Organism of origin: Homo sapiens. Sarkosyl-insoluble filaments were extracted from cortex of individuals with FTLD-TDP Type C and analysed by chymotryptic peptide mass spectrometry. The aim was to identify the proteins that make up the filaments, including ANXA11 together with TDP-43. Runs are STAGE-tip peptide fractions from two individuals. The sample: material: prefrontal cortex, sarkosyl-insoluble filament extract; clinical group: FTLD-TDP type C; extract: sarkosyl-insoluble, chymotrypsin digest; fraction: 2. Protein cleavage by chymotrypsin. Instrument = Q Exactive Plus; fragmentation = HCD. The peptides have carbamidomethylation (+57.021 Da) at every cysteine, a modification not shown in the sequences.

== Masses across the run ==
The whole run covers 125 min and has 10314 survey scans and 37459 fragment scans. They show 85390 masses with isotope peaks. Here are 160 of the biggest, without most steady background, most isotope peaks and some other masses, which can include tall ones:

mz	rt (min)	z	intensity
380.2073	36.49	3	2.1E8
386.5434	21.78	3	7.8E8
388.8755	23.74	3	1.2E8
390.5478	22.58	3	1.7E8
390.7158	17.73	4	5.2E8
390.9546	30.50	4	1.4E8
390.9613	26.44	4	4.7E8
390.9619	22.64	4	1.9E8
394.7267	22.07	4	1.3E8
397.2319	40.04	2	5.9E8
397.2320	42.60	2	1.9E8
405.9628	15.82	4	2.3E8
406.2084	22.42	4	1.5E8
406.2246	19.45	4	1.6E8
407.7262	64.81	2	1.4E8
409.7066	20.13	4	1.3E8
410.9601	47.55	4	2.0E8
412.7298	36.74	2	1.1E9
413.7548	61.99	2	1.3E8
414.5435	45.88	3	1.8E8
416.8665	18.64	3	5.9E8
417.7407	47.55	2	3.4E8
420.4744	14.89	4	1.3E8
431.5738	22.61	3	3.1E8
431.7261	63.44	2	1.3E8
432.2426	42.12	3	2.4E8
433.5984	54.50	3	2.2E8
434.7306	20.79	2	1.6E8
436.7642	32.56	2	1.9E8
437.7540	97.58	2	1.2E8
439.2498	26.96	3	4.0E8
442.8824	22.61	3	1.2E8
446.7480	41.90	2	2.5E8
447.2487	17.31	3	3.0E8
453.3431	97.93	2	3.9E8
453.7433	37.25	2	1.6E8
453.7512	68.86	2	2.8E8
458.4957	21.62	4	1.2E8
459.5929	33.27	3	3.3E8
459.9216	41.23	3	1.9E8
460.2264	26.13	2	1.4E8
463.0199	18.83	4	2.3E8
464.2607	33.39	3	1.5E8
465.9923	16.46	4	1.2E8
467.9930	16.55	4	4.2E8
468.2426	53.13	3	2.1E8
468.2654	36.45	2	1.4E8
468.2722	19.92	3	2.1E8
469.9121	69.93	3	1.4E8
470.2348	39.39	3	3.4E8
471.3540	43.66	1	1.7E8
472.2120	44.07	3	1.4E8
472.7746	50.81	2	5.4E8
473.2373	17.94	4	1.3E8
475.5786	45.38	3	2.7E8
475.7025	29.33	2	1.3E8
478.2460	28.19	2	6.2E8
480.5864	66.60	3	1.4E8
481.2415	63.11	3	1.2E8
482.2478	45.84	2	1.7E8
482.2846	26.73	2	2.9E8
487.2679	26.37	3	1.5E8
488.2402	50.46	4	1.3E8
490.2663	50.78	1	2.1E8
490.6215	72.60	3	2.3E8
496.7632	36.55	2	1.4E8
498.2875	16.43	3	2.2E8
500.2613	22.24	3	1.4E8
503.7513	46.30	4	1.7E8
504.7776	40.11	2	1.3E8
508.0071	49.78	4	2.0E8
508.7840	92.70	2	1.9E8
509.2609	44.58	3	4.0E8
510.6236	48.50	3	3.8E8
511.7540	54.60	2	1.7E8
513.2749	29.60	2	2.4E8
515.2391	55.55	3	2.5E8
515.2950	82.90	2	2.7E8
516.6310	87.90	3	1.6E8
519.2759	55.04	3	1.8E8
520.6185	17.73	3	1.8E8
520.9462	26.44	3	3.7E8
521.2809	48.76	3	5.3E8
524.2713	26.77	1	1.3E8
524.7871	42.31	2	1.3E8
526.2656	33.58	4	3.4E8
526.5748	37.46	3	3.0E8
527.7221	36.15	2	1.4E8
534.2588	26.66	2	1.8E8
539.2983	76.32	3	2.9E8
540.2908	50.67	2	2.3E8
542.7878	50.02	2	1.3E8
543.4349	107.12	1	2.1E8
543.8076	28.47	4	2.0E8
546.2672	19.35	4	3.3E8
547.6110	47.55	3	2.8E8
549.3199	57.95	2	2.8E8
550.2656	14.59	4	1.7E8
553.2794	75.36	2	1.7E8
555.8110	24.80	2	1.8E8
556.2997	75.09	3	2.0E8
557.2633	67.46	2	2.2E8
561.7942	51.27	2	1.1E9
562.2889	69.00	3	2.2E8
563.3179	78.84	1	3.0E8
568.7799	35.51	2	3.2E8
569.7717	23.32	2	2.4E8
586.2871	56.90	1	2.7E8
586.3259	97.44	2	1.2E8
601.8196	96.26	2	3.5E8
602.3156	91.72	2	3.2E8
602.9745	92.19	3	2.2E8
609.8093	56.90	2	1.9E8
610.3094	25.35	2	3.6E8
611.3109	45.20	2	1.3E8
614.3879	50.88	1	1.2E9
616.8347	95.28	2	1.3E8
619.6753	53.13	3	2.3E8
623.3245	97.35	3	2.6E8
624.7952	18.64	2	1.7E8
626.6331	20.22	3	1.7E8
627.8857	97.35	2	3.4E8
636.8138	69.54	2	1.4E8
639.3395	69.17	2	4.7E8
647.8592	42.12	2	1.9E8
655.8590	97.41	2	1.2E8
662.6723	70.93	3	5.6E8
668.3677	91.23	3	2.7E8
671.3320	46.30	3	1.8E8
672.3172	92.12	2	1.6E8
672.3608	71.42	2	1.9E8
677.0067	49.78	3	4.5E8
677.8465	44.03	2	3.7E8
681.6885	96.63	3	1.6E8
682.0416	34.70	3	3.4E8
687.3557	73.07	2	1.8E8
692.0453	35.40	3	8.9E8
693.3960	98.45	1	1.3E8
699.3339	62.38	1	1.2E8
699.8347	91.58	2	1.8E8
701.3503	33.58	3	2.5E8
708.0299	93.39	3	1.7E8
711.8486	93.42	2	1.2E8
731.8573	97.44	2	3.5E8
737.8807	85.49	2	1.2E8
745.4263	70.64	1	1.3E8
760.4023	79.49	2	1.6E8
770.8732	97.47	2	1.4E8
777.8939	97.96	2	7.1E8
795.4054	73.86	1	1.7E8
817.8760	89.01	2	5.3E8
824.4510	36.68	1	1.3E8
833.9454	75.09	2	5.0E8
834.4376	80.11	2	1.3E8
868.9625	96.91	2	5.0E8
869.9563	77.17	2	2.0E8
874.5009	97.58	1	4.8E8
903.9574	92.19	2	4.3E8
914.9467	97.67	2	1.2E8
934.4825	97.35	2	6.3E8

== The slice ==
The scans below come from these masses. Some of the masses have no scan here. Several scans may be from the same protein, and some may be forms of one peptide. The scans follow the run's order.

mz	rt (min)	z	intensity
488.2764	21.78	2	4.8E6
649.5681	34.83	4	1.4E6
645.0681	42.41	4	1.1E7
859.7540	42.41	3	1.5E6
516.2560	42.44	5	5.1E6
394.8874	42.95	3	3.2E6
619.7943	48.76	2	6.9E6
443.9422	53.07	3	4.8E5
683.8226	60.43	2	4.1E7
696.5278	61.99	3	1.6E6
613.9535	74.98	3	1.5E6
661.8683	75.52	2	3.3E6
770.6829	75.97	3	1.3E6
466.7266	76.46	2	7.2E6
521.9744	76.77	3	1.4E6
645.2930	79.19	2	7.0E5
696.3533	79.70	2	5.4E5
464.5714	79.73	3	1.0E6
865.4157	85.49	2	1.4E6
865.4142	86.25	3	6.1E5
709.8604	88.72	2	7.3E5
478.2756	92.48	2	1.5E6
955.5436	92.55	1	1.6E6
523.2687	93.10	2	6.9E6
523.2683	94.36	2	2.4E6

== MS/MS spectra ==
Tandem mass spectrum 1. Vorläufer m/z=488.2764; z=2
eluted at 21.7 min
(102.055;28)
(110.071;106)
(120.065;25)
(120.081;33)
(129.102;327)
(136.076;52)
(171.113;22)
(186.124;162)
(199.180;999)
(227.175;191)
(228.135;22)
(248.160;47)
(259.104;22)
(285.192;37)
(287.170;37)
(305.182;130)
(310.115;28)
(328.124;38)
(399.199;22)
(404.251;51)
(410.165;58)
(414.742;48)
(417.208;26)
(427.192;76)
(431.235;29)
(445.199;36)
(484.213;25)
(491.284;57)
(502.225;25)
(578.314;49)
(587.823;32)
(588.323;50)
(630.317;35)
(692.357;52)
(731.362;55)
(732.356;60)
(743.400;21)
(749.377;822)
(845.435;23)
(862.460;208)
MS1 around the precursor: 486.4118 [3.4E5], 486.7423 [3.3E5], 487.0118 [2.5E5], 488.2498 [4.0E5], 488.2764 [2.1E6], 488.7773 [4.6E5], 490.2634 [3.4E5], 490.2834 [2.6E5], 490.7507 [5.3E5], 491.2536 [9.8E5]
Putative peptide: IIGNSSVGKT
ID confidence: favoured, 65%
Runners-up: LIGNSSVGKT (outside chance, 35%)
Mass alone cannot separate the I and L versions.
From: Ras-related protein Rab-3A (RAB3A, P20336) (or a close relative)
Annotation (top candidate): y1 120.07, y2 248.16, y3 305.18, y4 404.25, y5 491.28, y6 578.31, y7 692.36, y8 749.38, y9 862.46, b2 227.18, y1-18 102.06, y3-18 287.17, y8-18 731.36, y8-17 732.36, y9-17 845.44, a2 199.18, internal IG 171.11, internal GK 186.12, internal GNS 259.10, internal VGK 285.19

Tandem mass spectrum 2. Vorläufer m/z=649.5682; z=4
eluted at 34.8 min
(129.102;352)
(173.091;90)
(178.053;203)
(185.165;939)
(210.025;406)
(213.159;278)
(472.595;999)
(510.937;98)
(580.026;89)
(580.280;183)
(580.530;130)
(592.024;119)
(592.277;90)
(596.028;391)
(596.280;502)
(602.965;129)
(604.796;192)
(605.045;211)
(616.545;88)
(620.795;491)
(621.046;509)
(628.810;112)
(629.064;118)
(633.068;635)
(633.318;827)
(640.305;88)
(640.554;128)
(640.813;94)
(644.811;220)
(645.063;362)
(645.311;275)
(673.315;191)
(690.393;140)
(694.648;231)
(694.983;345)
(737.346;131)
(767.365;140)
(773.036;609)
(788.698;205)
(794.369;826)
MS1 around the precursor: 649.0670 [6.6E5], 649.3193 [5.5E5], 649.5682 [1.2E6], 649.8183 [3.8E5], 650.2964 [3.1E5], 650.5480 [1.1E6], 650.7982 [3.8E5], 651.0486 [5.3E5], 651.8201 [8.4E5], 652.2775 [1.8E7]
Putative peptide: LVGNKCDM(+15.99)EDERVVSSERGRQL isolated at M+2
ID confidence: uncertain, 40%
From: Ras-related protein Rab-3A (RAB3A, P20336), if the peptide is right
Annotation: y12(3+) 472.60, y13(3+) 510.94, y15(3+) 602.97, y17(3+) 694.65, y18(3+) 737.35, y20(3+) 794.37, y20(4+) 596.03, y21(4+) 620.80, b2 213.16, a2 185.17, parent-64(4+) 633.07, parent-17(4+) 644.81, y20(4+) M+1 596.28, y21(4+) M+1 621.05, parent-64(4+) M+1 633.32, parent-17(4+) M+1 645.06, parent-17(4+) M+2 645.31, y17(3+) M+1 694.98

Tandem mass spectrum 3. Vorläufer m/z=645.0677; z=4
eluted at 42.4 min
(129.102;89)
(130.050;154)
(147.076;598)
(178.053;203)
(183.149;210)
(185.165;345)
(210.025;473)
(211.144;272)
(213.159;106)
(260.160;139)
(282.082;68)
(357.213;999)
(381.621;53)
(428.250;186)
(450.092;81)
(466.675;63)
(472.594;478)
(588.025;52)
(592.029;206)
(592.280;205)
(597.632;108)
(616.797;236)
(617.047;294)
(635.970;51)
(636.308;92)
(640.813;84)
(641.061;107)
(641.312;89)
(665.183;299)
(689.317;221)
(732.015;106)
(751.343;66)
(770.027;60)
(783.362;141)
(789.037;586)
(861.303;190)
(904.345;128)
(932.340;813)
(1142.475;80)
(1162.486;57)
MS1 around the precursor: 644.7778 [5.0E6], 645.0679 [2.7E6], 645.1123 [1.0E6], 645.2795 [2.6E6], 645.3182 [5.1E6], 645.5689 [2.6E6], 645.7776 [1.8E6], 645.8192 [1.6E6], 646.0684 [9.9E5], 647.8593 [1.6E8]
Putative peptide: LVGNKCDMEDERVVSSERGRQL
ID confidence: probable, 90%
From: Ras-related protein Rab-3A (RAB3A, P20336)
Annotation: y2 260.16, y12(3+) 472.59, y15(3+) 597.63, y16(3+) 635.97, y17(3+) 689.32, y18(3+) 732.02, y19(3+) 770.03, y20(3+) 789.04, y20(4+) 592.03, y21(4+) 616.80, b2 213.16, b10 1162.49, a2 185.17, parent-17(4+) 640.81, y20(4+) M+1 592.28, y21(4+) M+1 617.05, y16(3+) M+1 636.31, parent-17(4+) M+1 641.06, parent-17(4+) M+2 641.31

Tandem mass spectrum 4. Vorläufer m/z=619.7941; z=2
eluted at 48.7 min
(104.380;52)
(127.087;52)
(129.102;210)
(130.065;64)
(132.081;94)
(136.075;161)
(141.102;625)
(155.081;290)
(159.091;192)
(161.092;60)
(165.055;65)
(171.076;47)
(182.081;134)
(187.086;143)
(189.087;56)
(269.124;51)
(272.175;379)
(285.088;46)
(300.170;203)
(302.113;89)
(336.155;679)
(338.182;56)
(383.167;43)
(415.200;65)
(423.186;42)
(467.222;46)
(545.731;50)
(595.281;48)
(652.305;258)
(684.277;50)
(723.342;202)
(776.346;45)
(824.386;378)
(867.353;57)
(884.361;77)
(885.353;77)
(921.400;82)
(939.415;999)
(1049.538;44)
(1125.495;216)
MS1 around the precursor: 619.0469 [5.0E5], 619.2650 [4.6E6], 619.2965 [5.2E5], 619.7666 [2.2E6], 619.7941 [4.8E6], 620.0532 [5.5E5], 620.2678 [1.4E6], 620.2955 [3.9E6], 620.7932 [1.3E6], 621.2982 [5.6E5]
Putative peptide: IWDTAGQERY
ID confidence: secure, 98%
From: Ras-related protein Rab-3A (RAB3A, P20336) (or a close relative)
Annotation: y1 182.08, y2 338.18, y3 467.22, y4 595.28, y5 652.31, y6 723.34, y7 824.39, y8 939.42, y9 1125.50, b2 300.17, b3 415.20, y8-18 921.40, a2 272.18, internal WD 302.11, imm. Y 136.08, imm. W 159.09

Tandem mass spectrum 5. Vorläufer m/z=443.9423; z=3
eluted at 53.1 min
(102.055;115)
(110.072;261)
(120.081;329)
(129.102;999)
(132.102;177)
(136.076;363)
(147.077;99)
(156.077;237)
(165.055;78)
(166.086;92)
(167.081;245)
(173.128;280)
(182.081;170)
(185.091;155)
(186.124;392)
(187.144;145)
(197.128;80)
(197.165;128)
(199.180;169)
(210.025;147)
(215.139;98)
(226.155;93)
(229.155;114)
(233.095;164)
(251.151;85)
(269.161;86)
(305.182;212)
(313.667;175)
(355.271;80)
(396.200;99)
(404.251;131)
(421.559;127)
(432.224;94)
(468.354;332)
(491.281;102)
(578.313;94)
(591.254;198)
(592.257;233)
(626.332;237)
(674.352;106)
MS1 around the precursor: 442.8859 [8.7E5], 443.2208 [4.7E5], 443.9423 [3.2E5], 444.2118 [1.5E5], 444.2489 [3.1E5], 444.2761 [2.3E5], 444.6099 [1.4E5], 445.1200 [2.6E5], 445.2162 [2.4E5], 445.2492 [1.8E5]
Putative peptide: KLLIIGNSSVGKT
ID confidence: uncertain, 40%
Runners-up: KILIIGNSSVGKT (uncertain, 40%); KLLLIGNSSVGKT (outside chance, 20%)
Mass alone cannot separate the I and L versions.
From: Ras-related protein Rab-3A (RAB3A, P20336) (or a close relative)
Annotation (top candidate): y3 305.18, y4 404.25, y5 491.28, y6 578.31, b3 355.27, b4 468.35, y1-18 102.06, y7-18 674.35

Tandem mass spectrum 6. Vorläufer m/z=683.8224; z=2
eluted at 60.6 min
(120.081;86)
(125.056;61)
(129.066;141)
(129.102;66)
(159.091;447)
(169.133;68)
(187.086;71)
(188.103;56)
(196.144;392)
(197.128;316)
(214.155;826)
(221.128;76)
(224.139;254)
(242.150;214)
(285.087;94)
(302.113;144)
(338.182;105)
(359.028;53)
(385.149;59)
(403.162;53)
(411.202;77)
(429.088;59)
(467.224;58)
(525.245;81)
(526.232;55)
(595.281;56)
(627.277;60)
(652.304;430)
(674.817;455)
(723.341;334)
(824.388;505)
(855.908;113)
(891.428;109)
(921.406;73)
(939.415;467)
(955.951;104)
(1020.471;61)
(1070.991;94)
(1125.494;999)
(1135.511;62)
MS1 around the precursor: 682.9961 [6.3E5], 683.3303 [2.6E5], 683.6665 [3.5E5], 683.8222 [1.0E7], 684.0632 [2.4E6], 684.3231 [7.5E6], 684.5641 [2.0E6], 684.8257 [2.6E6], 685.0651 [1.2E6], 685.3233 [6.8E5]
Against scan 4, the neutral mass is about 128.06 Da heavier. Recurring here: scan 4's y2, y3, y4, y5, y6, y7, y8 and y9.
Putative peptide: QIWDTAGQERY
ID confidence: secure, 98%
From: Ras-related protein Rab-3A (RAB3A, P20336) (or a close relative)
Annotation: y2 338.18, y3 467.22, y4 595.28, y5 652.30, y6 723.34, y7 824.39, y8 939.42, y9 1125.49, b2 242.15, y8-18 921.41, b2-18 224.14, b3-17 411.20, b4-18 525.25, b4-17 526.23, b5-17 627.28, a2 214.16, parent-18(2+) 674.82, internal AG 129.07, internal WD 302.11, internal WDT-18 385.15, internal WDT 403.16, imm. W 159.09

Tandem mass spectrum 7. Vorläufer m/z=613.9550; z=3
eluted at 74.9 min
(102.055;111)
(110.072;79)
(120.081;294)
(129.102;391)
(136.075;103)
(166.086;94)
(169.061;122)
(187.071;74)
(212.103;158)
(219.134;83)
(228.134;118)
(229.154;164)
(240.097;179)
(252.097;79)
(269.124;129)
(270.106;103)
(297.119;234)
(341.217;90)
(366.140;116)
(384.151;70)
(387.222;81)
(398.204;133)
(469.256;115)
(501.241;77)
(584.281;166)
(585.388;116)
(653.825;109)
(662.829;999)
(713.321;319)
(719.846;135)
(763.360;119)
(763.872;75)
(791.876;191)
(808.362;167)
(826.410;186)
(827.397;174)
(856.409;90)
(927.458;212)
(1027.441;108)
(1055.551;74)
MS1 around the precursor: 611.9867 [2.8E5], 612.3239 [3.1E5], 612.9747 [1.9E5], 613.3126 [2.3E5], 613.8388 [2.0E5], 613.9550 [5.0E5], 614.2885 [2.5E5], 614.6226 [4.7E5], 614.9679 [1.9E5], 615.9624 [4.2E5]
Putative peptide: EGAGSNPGDKTLEDRFF
ID confidence: secure, 99%
From: V-type proton ATPase subunit d 1 (ATP6V0D1, P61421)
Annotation: y1 166.09, y3 469.26, y4 584.28, y5 713.32, y6 826.41, y7 927.46, y8 1055.55, y11(2+) 662.83, y12(2+) 719.85, y13(2+) 763.36, y14(2+) 791.88, y15(2+) 827.40, b2 187.07, y11-18(2+) 653.83, b2-18 169.06, b3-18 240.10, b4-18 297.12, b5-18 384.15, a1 102.06, internal NP 212.10, internal NPG 269.12, internal PGD 270.11, internal PGDK 398.20, imm. F 120.08

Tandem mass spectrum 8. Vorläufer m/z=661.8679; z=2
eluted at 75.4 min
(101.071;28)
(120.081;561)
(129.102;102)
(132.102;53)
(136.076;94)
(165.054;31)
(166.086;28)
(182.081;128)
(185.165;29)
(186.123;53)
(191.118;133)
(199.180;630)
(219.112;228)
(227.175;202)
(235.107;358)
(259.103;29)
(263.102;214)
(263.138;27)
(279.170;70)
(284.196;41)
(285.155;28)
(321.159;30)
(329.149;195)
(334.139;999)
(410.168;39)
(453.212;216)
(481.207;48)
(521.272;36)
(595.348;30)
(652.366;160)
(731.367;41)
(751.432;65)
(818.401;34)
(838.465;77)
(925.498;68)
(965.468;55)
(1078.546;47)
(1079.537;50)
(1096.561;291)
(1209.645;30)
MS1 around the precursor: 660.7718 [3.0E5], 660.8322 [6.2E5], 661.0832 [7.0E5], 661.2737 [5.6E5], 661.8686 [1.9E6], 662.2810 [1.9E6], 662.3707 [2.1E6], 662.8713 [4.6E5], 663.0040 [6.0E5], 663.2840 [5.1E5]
Putative peptide: IIGNSSVGKTSFL
ID confidence: uncertain, 50%
Runners-up: LIGNSSVGKTSFL (uncertain, 50%)
Mass alone cannot separate the I and L versions.
From: Ras-related protein Rab-3A (RAB3A, P20336) (or a close relative)
Annotation (top candidate): y1 132.10, y2 279.17, y5 595.35, y6 652.37, y7 751.43, y8 838.47, y9 925.50, y11 1096.56, y12 1209.65, b2 227.18, b3 284.20, y11-18 1078.55, y11-17 1079.54, a2 199.18, internal GK 186.12, internal SF 235.11, internal GNS 259.10, internal IGN 285.16, imm. F 120.08

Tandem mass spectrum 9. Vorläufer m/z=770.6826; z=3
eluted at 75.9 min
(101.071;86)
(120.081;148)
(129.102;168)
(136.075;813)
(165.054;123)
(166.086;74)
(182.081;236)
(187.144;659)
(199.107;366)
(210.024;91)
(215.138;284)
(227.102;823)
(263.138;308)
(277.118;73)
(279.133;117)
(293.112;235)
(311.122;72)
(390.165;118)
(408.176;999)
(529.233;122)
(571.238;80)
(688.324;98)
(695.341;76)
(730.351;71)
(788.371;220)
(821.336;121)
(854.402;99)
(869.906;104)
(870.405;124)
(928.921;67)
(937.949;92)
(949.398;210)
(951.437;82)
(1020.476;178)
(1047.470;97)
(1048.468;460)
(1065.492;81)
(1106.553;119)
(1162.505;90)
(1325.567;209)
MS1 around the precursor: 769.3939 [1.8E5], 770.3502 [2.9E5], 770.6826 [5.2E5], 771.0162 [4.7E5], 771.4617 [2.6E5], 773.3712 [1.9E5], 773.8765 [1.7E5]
Putative peptide: ARADDYEQVKNVADYYPEY isolated at M+1
ID confidence: secure, 99%
From: V-type proton ATPase subunit d 1 (ATP6V0D1, P61421)
Annotation: y1 182.08, y2 311.12, y3 408.18, y4 571.24, b5 529.23, b7 821.34, b8 949.40, b9 1048.47, b12(2+) 695.34, b14(2+) 788.37, b15(2+) 869.91, b16(2+) 951.44, y2-18 293.11, y3-18 390.17, a9 1020.48, internal PE-28 199.11, internal PE 227.10, imm. Q 101.07, imm. Y 136.08, b15(2+) M+1 870.41

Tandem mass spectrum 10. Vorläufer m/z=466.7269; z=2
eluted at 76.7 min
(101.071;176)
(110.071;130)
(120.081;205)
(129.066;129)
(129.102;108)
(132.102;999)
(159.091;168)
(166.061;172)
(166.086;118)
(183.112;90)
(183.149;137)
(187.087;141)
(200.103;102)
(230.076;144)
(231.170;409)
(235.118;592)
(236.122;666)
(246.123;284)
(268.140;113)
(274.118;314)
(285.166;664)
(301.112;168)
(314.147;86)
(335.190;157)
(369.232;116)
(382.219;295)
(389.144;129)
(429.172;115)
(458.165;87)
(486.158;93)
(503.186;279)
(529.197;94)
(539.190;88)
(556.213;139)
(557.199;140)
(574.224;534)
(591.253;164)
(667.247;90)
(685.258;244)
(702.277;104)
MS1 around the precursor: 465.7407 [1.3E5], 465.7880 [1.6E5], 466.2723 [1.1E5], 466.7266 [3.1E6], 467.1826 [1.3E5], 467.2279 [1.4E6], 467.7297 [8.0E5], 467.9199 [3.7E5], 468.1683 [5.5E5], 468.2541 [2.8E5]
Putative peptide: SWDNAQVL
ID confidence: uncertain, 50%
Runners-up: SWDNAQVI (uncertain, 50%)
Mass alone cannot separate the I and L versions.
From: Ras-related protein Rab-3A (RAB3A, P20336) (or a close relative)
Annotation (top candidate): y1 132.10, y2 231.17, b2 274.12, b3 389.14, b4 503.19, b5 574.22, b6 702.28, b4-17 486.16, b5-18 556.21, b5-17 557.20, b6-17 685.26, a2 246.12, internal AQ 200.10, internal DN 230.08, internal DNA 301.11, internal NAQ 314.15, internal DNAQ 429.17, imm. Q 101.07, imm. W 159.09

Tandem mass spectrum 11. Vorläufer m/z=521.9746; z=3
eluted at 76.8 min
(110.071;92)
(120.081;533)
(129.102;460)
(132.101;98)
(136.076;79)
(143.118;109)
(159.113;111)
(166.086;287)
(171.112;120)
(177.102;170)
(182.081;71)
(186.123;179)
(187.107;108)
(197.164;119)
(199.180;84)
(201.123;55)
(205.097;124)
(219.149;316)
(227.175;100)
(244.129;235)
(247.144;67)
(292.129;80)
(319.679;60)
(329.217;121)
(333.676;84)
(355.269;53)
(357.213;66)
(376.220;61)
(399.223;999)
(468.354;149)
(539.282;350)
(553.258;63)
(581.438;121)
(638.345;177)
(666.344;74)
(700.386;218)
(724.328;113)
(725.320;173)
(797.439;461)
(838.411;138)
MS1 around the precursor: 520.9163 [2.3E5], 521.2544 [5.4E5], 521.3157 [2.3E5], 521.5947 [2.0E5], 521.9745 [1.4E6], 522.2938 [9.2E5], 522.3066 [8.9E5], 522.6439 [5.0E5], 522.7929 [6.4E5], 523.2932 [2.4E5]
Putative peptide: KLLIIGNSSVGKTSF
ID confidence: outside chance, 30%
Runners-up: KLLLIGNSSVGKTSF (outside chance, 30%); KILIIGNSSVGKTSF (outside chance, 30%)
Mass alone cannot separate the I and L versions.
From: Ras-related protein Rab-3A (RAB3A, P20336) (or a close relative)
Annotation (top candidate): y1 166.09, y5 539.28, y6 638.35, y6(2+) 319.68, b3 355.27, b4 468.35, b5 581.44, internal SVG 244.13, imm. F 120.08

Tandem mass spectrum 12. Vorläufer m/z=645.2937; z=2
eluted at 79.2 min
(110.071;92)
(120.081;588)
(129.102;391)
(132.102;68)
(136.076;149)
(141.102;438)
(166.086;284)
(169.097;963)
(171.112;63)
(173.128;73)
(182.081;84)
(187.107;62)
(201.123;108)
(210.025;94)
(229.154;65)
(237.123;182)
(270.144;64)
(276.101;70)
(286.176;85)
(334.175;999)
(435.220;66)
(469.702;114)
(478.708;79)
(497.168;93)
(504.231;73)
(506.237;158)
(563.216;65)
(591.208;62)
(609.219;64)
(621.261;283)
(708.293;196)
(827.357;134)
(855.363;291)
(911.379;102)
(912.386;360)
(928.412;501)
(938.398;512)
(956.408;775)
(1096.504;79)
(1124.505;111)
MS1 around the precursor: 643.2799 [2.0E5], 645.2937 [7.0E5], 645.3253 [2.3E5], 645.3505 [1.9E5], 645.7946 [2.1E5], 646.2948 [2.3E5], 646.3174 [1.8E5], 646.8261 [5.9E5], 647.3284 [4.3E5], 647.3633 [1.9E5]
Putative peptide: RYADDSFTPAF
ID confidence: secure, 99%
From: Ras-related protein Rab-3A (RAB3A, P20336) (or a close relative)
Annotation: y1 166.09, y2 237.12, y3 334.18, y4 435.22, b4 506.24, b5 621.26, b6 708.29, b7 855.36, b8 956.41, b8(2+) 478.71, b10 1124.51, b8-18 938.40, b8-18(2+) 469.70, a8 928.41, a10 1096.50, internal PA-28 141.10, internal PA 169.10, internal TPA 270.14, imm. F 120.08, imm. Y 136.08

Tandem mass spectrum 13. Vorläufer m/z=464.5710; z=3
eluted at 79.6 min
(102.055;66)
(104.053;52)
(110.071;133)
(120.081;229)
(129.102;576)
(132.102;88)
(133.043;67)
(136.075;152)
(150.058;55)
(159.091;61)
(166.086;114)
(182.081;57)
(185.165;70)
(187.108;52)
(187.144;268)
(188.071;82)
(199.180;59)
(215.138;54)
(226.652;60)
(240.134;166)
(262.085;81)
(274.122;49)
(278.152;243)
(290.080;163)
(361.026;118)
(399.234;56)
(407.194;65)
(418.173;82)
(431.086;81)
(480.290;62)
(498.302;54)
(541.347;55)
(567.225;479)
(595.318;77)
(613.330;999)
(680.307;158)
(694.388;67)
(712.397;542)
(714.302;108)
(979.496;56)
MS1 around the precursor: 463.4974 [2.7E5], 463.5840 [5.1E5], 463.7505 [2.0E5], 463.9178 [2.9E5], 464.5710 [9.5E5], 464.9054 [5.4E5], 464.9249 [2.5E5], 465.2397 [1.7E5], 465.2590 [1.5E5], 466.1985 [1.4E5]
Putative peptide: ERLVDVICEKM
ID confidence: secure, 99%
From: Ras-related protein Rab-3A (RAB3A, P20336) (or a close relative)
Annotation: y1 150.06, y2 278.15, y3 407.19, y4 567.23, y5 680.31, b3 399.23, b4 498.30, b5 613.33, b6 712.40, b4-18 480.29, b5-18 595.32, b6-18 694.39, a1 102.06, internal CE-28 262.09, internal IC 274.12, internal CE 290.08, internal CEK 418.17, imm. M 104.05, imm. C(cam) 133.04

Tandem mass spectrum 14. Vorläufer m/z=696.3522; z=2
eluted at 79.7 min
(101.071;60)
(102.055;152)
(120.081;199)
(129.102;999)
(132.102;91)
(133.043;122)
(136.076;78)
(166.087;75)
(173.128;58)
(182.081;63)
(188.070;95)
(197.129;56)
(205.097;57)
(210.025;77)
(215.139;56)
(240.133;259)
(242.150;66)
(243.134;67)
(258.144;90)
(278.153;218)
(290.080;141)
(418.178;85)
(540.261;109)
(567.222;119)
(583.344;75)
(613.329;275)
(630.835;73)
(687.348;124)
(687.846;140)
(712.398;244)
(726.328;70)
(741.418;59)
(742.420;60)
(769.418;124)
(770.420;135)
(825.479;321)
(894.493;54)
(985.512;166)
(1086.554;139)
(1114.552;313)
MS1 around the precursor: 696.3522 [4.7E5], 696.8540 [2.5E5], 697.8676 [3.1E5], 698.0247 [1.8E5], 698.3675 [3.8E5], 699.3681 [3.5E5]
Same neutral mass as scan 13, at another charge and at about the same time. Shared peaks include scan 13's b5, b6, y2 and y4.
Putative peptide: ERLVDVICEKM
ID confidence: secure, 98%
From: Ras-related protein Rab-3A (RAB3A, P20336) (or a close relative)
Annotation: y2 278.15, y4 567.22, b5 613.33, b6 712.40, b7 825.48, b8 985.51, b9 1114.55, a1 102.06, a9 1086.55, parent-18(2+) 687.35, parent-17(2+) 687.85, internal CEK 418.18, imm. C(cam) 133.04

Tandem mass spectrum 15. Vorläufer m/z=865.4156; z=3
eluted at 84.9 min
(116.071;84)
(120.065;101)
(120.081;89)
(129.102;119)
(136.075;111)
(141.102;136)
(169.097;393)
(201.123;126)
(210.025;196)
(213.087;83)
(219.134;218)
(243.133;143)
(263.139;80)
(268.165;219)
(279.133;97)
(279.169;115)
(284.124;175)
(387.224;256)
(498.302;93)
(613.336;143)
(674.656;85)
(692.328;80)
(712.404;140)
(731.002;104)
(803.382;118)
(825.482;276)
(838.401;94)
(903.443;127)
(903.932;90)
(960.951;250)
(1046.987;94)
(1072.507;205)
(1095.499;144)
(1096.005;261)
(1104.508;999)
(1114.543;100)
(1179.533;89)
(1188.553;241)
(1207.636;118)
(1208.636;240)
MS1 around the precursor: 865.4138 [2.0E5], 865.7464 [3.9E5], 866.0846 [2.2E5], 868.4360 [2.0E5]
Relative to scan 13, the neutral mass is about 1202.53 Da heavier. Recurring here: that scan's b4, b5 and b6.
Putative peptide: ERLVDVICEKM(+15.99)SESLDTADPAVT
ID confidence: secure, 99%
From: Ras-related protein Rab-3A (RAB3A, P20336)
Annotation: y1 120.07, y2 219.13, y4 387.22, b4 498.30, b5 613.34, b6 712.40, b7 825.48, b9 1114.54, b13(2+) 803.38, b15(2+) 903.44, b16(2+) 960.95, b18(2+) 1046.99, b19(2+) 1104.51, b21(2+) 1188.55, y2-18 201.12, b19-18(2+) 1095.50, b19-17(2+) 1096.01, internal PA-28 141.10, internal PA 169.10, internal DP 213.09, internal PAV 268.17, internal ADP 284.12

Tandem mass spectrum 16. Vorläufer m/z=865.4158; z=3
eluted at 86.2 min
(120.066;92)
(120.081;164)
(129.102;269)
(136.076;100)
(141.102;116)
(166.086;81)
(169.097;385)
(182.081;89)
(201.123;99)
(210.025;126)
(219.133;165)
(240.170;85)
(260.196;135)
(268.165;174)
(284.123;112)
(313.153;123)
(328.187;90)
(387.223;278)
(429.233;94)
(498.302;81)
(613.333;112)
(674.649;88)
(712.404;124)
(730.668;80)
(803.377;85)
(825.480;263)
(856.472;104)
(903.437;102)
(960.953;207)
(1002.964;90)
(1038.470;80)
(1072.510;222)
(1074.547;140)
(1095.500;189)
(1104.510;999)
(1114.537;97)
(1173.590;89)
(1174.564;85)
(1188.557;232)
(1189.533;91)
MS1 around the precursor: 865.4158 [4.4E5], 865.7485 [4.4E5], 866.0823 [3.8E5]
The same precursor as scan 15. Recurring here: scan 15's b13(2+), b15(2+), b16(2+), b19(2+), b21(2+), y1, y2 and y4.
Putative peptide: ERLVDVICEKM(+15.99)SESLDTADPAVT
ID confidence: secure, 99%
From: Ras-related protein Rab-3A (RAB3A, P20336)
Annotation: y1 120.07, y2 219.13, y4 387.22, b4 498.30, b5 613.33, b6 712.40, b7 825.48, b9 1114.54, b13(2+) 803.38, b15(2+) 903.44, b16(2+) 960.95, b19(2+) 1104.51, b21(2+) 1188.56, y2-18 201.12, b17-17(2+) 1002.96, b18-17(2+) 1038.47, b19-18(2+) 1095.50, internal PA-28 141.10, internal PA 169.10, internal PAV 268.17, internal ADP 284.12, internal LVD 328.19

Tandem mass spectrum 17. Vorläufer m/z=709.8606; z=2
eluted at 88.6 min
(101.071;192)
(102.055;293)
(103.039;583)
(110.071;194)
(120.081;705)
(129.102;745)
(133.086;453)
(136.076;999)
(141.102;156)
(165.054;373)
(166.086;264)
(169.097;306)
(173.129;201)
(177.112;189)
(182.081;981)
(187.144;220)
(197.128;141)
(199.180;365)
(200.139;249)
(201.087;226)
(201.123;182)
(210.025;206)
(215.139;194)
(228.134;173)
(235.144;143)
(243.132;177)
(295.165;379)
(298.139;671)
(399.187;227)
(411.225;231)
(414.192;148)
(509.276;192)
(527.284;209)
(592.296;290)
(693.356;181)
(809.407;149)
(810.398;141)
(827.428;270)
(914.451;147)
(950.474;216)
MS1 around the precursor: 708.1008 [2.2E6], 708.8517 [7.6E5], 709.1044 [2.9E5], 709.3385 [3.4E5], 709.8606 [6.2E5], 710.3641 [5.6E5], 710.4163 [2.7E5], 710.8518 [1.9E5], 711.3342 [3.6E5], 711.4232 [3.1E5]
Putative peptide: EAVNIAQTPAELY
ID confidence: secure, 99%
From: V-type proton ATPase subunit d 1 (ATP6V0D1, P61421)
Annotation: y1 182.08, y2 295.17, y5 592.30, y6 693.36, b2 201.09, b4 414.19, b5 527.28, b8 827.43, b5-18 509.28, b8-18 809.41, b8-17 810.40, a1 102.06, internal PAE 298.14, internal TPAE 399.19, internal PAEL 411.23, imm. Q 101.07, imm. Y 136.08

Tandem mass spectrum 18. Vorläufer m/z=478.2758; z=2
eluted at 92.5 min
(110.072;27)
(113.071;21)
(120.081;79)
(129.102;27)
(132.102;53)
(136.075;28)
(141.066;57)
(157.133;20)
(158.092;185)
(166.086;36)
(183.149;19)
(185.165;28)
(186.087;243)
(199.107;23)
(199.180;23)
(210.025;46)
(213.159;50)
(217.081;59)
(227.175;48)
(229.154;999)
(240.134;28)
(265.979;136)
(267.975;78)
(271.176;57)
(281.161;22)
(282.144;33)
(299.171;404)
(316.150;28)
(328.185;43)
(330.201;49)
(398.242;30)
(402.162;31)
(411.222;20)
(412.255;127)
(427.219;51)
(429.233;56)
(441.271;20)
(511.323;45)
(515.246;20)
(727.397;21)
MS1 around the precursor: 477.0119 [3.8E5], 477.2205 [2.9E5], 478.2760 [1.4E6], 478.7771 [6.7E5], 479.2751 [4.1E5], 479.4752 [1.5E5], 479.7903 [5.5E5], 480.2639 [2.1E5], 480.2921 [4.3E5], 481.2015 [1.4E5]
Putative peptide: NAILVDTPL
ID confidence: secure, 99%
From: V-type proton ATPase subunit d 1 (ATP6V0D1, P61421)
Annotation: y1 132.10, y2 229.15, y3 330.20, b2 186.09, b3 299.17, b4 412.26, b5 511.32, b7 727.40, y4-18 427.22, b3-18 281.16, b3-17 282.14, a2 158.09, a3 271.18, internal LV-28 185.17, internal TP 199.11, internal IL-28 199.18, internal LV 213.16, internal DT 217.08, internal IL 227.18, internal VDT 316.15, internal LVD 328.19, internal LVDT 429.23, internal ILVD 441.27

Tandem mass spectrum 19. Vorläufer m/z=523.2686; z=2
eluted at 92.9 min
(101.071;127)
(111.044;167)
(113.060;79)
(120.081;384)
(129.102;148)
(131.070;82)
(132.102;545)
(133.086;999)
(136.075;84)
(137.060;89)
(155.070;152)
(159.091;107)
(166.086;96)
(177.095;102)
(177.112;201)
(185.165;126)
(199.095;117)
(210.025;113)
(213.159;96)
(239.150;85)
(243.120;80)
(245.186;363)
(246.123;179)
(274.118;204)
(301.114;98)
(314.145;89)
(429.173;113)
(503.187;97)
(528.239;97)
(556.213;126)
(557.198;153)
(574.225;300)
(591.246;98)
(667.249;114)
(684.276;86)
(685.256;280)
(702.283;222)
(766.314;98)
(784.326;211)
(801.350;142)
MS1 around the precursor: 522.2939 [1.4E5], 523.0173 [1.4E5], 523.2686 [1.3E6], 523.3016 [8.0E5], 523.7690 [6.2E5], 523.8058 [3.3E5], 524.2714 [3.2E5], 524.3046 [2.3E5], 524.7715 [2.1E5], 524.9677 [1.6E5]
Putative peptide: SWDNAQVIL
ID confidence: uncertain, 50%
Runners-up: SWDNAQVLL (uncertain, 50%)
Mass alone cannot separate the I and L versions.
From: Ras-related protein Rab-3A (RAB3A, P20336) (or a close relative)
Annotation (top candidate): y1 132.10, y2 245.19, b2 274.12, b4 503.19, b5 574.23, b6 702.28, b7 801.35, b5-18 556.21, b5-17 557.20, b6-18 684.28, b6-17 685.26, b7-17 784.33, a2 246.12, internal VI-28 185.17, internal VI 213.16, internal DNA 301.11, internal NAQ 314.15, internal DNAQ 429.17, imm. Q 101.07, imm. W 159.09

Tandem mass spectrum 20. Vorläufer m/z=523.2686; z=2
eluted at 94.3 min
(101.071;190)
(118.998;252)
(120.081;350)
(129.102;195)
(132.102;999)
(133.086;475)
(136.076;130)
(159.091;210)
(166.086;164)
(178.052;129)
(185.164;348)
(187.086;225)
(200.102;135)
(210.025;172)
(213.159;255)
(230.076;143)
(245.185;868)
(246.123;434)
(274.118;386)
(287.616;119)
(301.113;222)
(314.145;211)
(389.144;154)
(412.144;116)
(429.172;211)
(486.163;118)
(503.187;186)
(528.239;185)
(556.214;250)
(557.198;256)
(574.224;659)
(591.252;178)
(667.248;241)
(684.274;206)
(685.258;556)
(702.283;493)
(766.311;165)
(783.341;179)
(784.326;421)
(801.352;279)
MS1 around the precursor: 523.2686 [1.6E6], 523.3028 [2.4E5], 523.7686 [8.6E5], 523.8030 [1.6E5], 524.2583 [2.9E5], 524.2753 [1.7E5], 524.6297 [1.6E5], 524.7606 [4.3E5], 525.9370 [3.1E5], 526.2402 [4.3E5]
Putative peptide: SWDNAQVIL
ID confidence: uncertain, 50%
Runners-up: SWDNAQVLL (uncertain, 50%)
Mass alone cannot separate the I and L versions.
From: Ras-related protein Rab-3A (RAB3A, P20336) (or a close relative)
Annotation (top candidate): y1 132.10, y2 245.19, b2 274.12, b3 389.14, b4 503.19, b5 574.22, b6 702.28, b7 801.35, b4-17 486.16, b5-18 556.21, b5-17 557.20, b6-18 684.27, b6-17 685.26, b7-18 783.34, b7-17 784.33, a2 246.12, internal VI-28 185.16, internal AQ 200.10, internal VI 213.16, internal DN 230.08, internal DNA 301.11, internal NAQ 314.15, internal DNAQ 429.17, imm. Q 101.07, imm. W 159.09

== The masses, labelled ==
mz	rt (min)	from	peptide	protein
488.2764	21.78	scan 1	IIGNSSVGKT (I or L uncertain)	RAB3A (or a close relative)
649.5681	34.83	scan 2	LVGNKCDM(+15.99)EDERVVSSERGRQL isolated at M+2 (only a guess)	RAB3A, if the peptide is right
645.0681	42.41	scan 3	LVGNKCDMEDERVVSSERGRQL	RAB3A
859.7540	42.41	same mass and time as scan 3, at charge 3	LVGNKCDMEDERVVSSERGRQL	RAB3A
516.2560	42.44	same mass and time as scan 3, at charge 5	LVGNKCDMEDERVVSSERGRQL	RAB3A
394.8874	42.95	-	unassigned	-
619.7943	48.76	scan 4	IWDTAGQERY	RAB3A (or a close relative)
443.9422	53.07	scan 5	KLLIIGNSSVGKT (I or L uncertain)	RAB3A (or a close relative)
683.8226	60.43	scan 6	QIWDTAGQERY	RAB3A (or a close relative)
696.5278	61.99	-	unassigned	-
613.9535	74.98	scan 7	EGAGSNPGDKTLEDRFF	ATP6V0D1
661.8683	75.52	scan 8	IIGNSSVGKTSFL (I or L uncertain)	RAB3A (or a close relative)
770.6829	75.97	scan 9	ARADDYEQVKNVADYYPEY isolated at M+1	ATP6V0D1
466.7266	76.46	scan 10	SWDNAQVL (I or L uncertain)	RAB3A (or a close relative)
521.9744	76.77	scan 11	KLLIIGNSSVGKTSF (I or L uncertain)	RAB3A (or a close relative)
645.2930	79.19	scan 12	RYADDSFTPAF	RAB3A (or a close relative)
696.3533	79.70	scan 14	ERLVDVICEKM	RAB3A (or a close relative)
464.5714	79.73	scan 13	ERLVDVICEKM	RAB3A (or a close relative)
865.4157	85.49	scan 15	ERLVDVICEKM(+15.99)SESLDTADPAVT	RAB3A
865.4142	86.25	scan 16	ERLVDVICEKM(+15.99)SESLDTADPAVT	RAB3A
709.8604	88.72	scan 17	EAVNIAQTPAELY	ATP6V0D1
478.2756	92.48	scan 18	NAILVDTPL	ATP6V0D1
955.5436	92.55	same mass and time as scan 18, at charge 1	NAILVDTPL	ATP6V0D1
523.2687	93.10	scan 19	SWDNAQVIL (I or L uncertain)	RAB3A (or a close relative)
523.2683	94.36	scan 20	SWDNAQVIL (I or L uncertain)	RAB3A (or a close relative)

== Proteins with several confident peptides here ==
- Scans 1, 3, 4, 5, 6, 8, 10, 11, 12, 13, 14, 15, 16, 19 and 20: 12 peptides of Ras-related protein Rab-3A (RAB3A, P20336). These scans cover residues 24-39, 41-51, 74-84, 124-153 and 177-199 of its 220 residues. 10 of the peptides could also come from a close relative. Scan 2 may belong here too.
- Scans 7, 9, 17 and 18: 4 peptides of V-type proton ATPase subunit d 1 (ATP6V0D1, P61421). These scans cover residues 139-160, 256-274 and 279-295 of its 351 residues.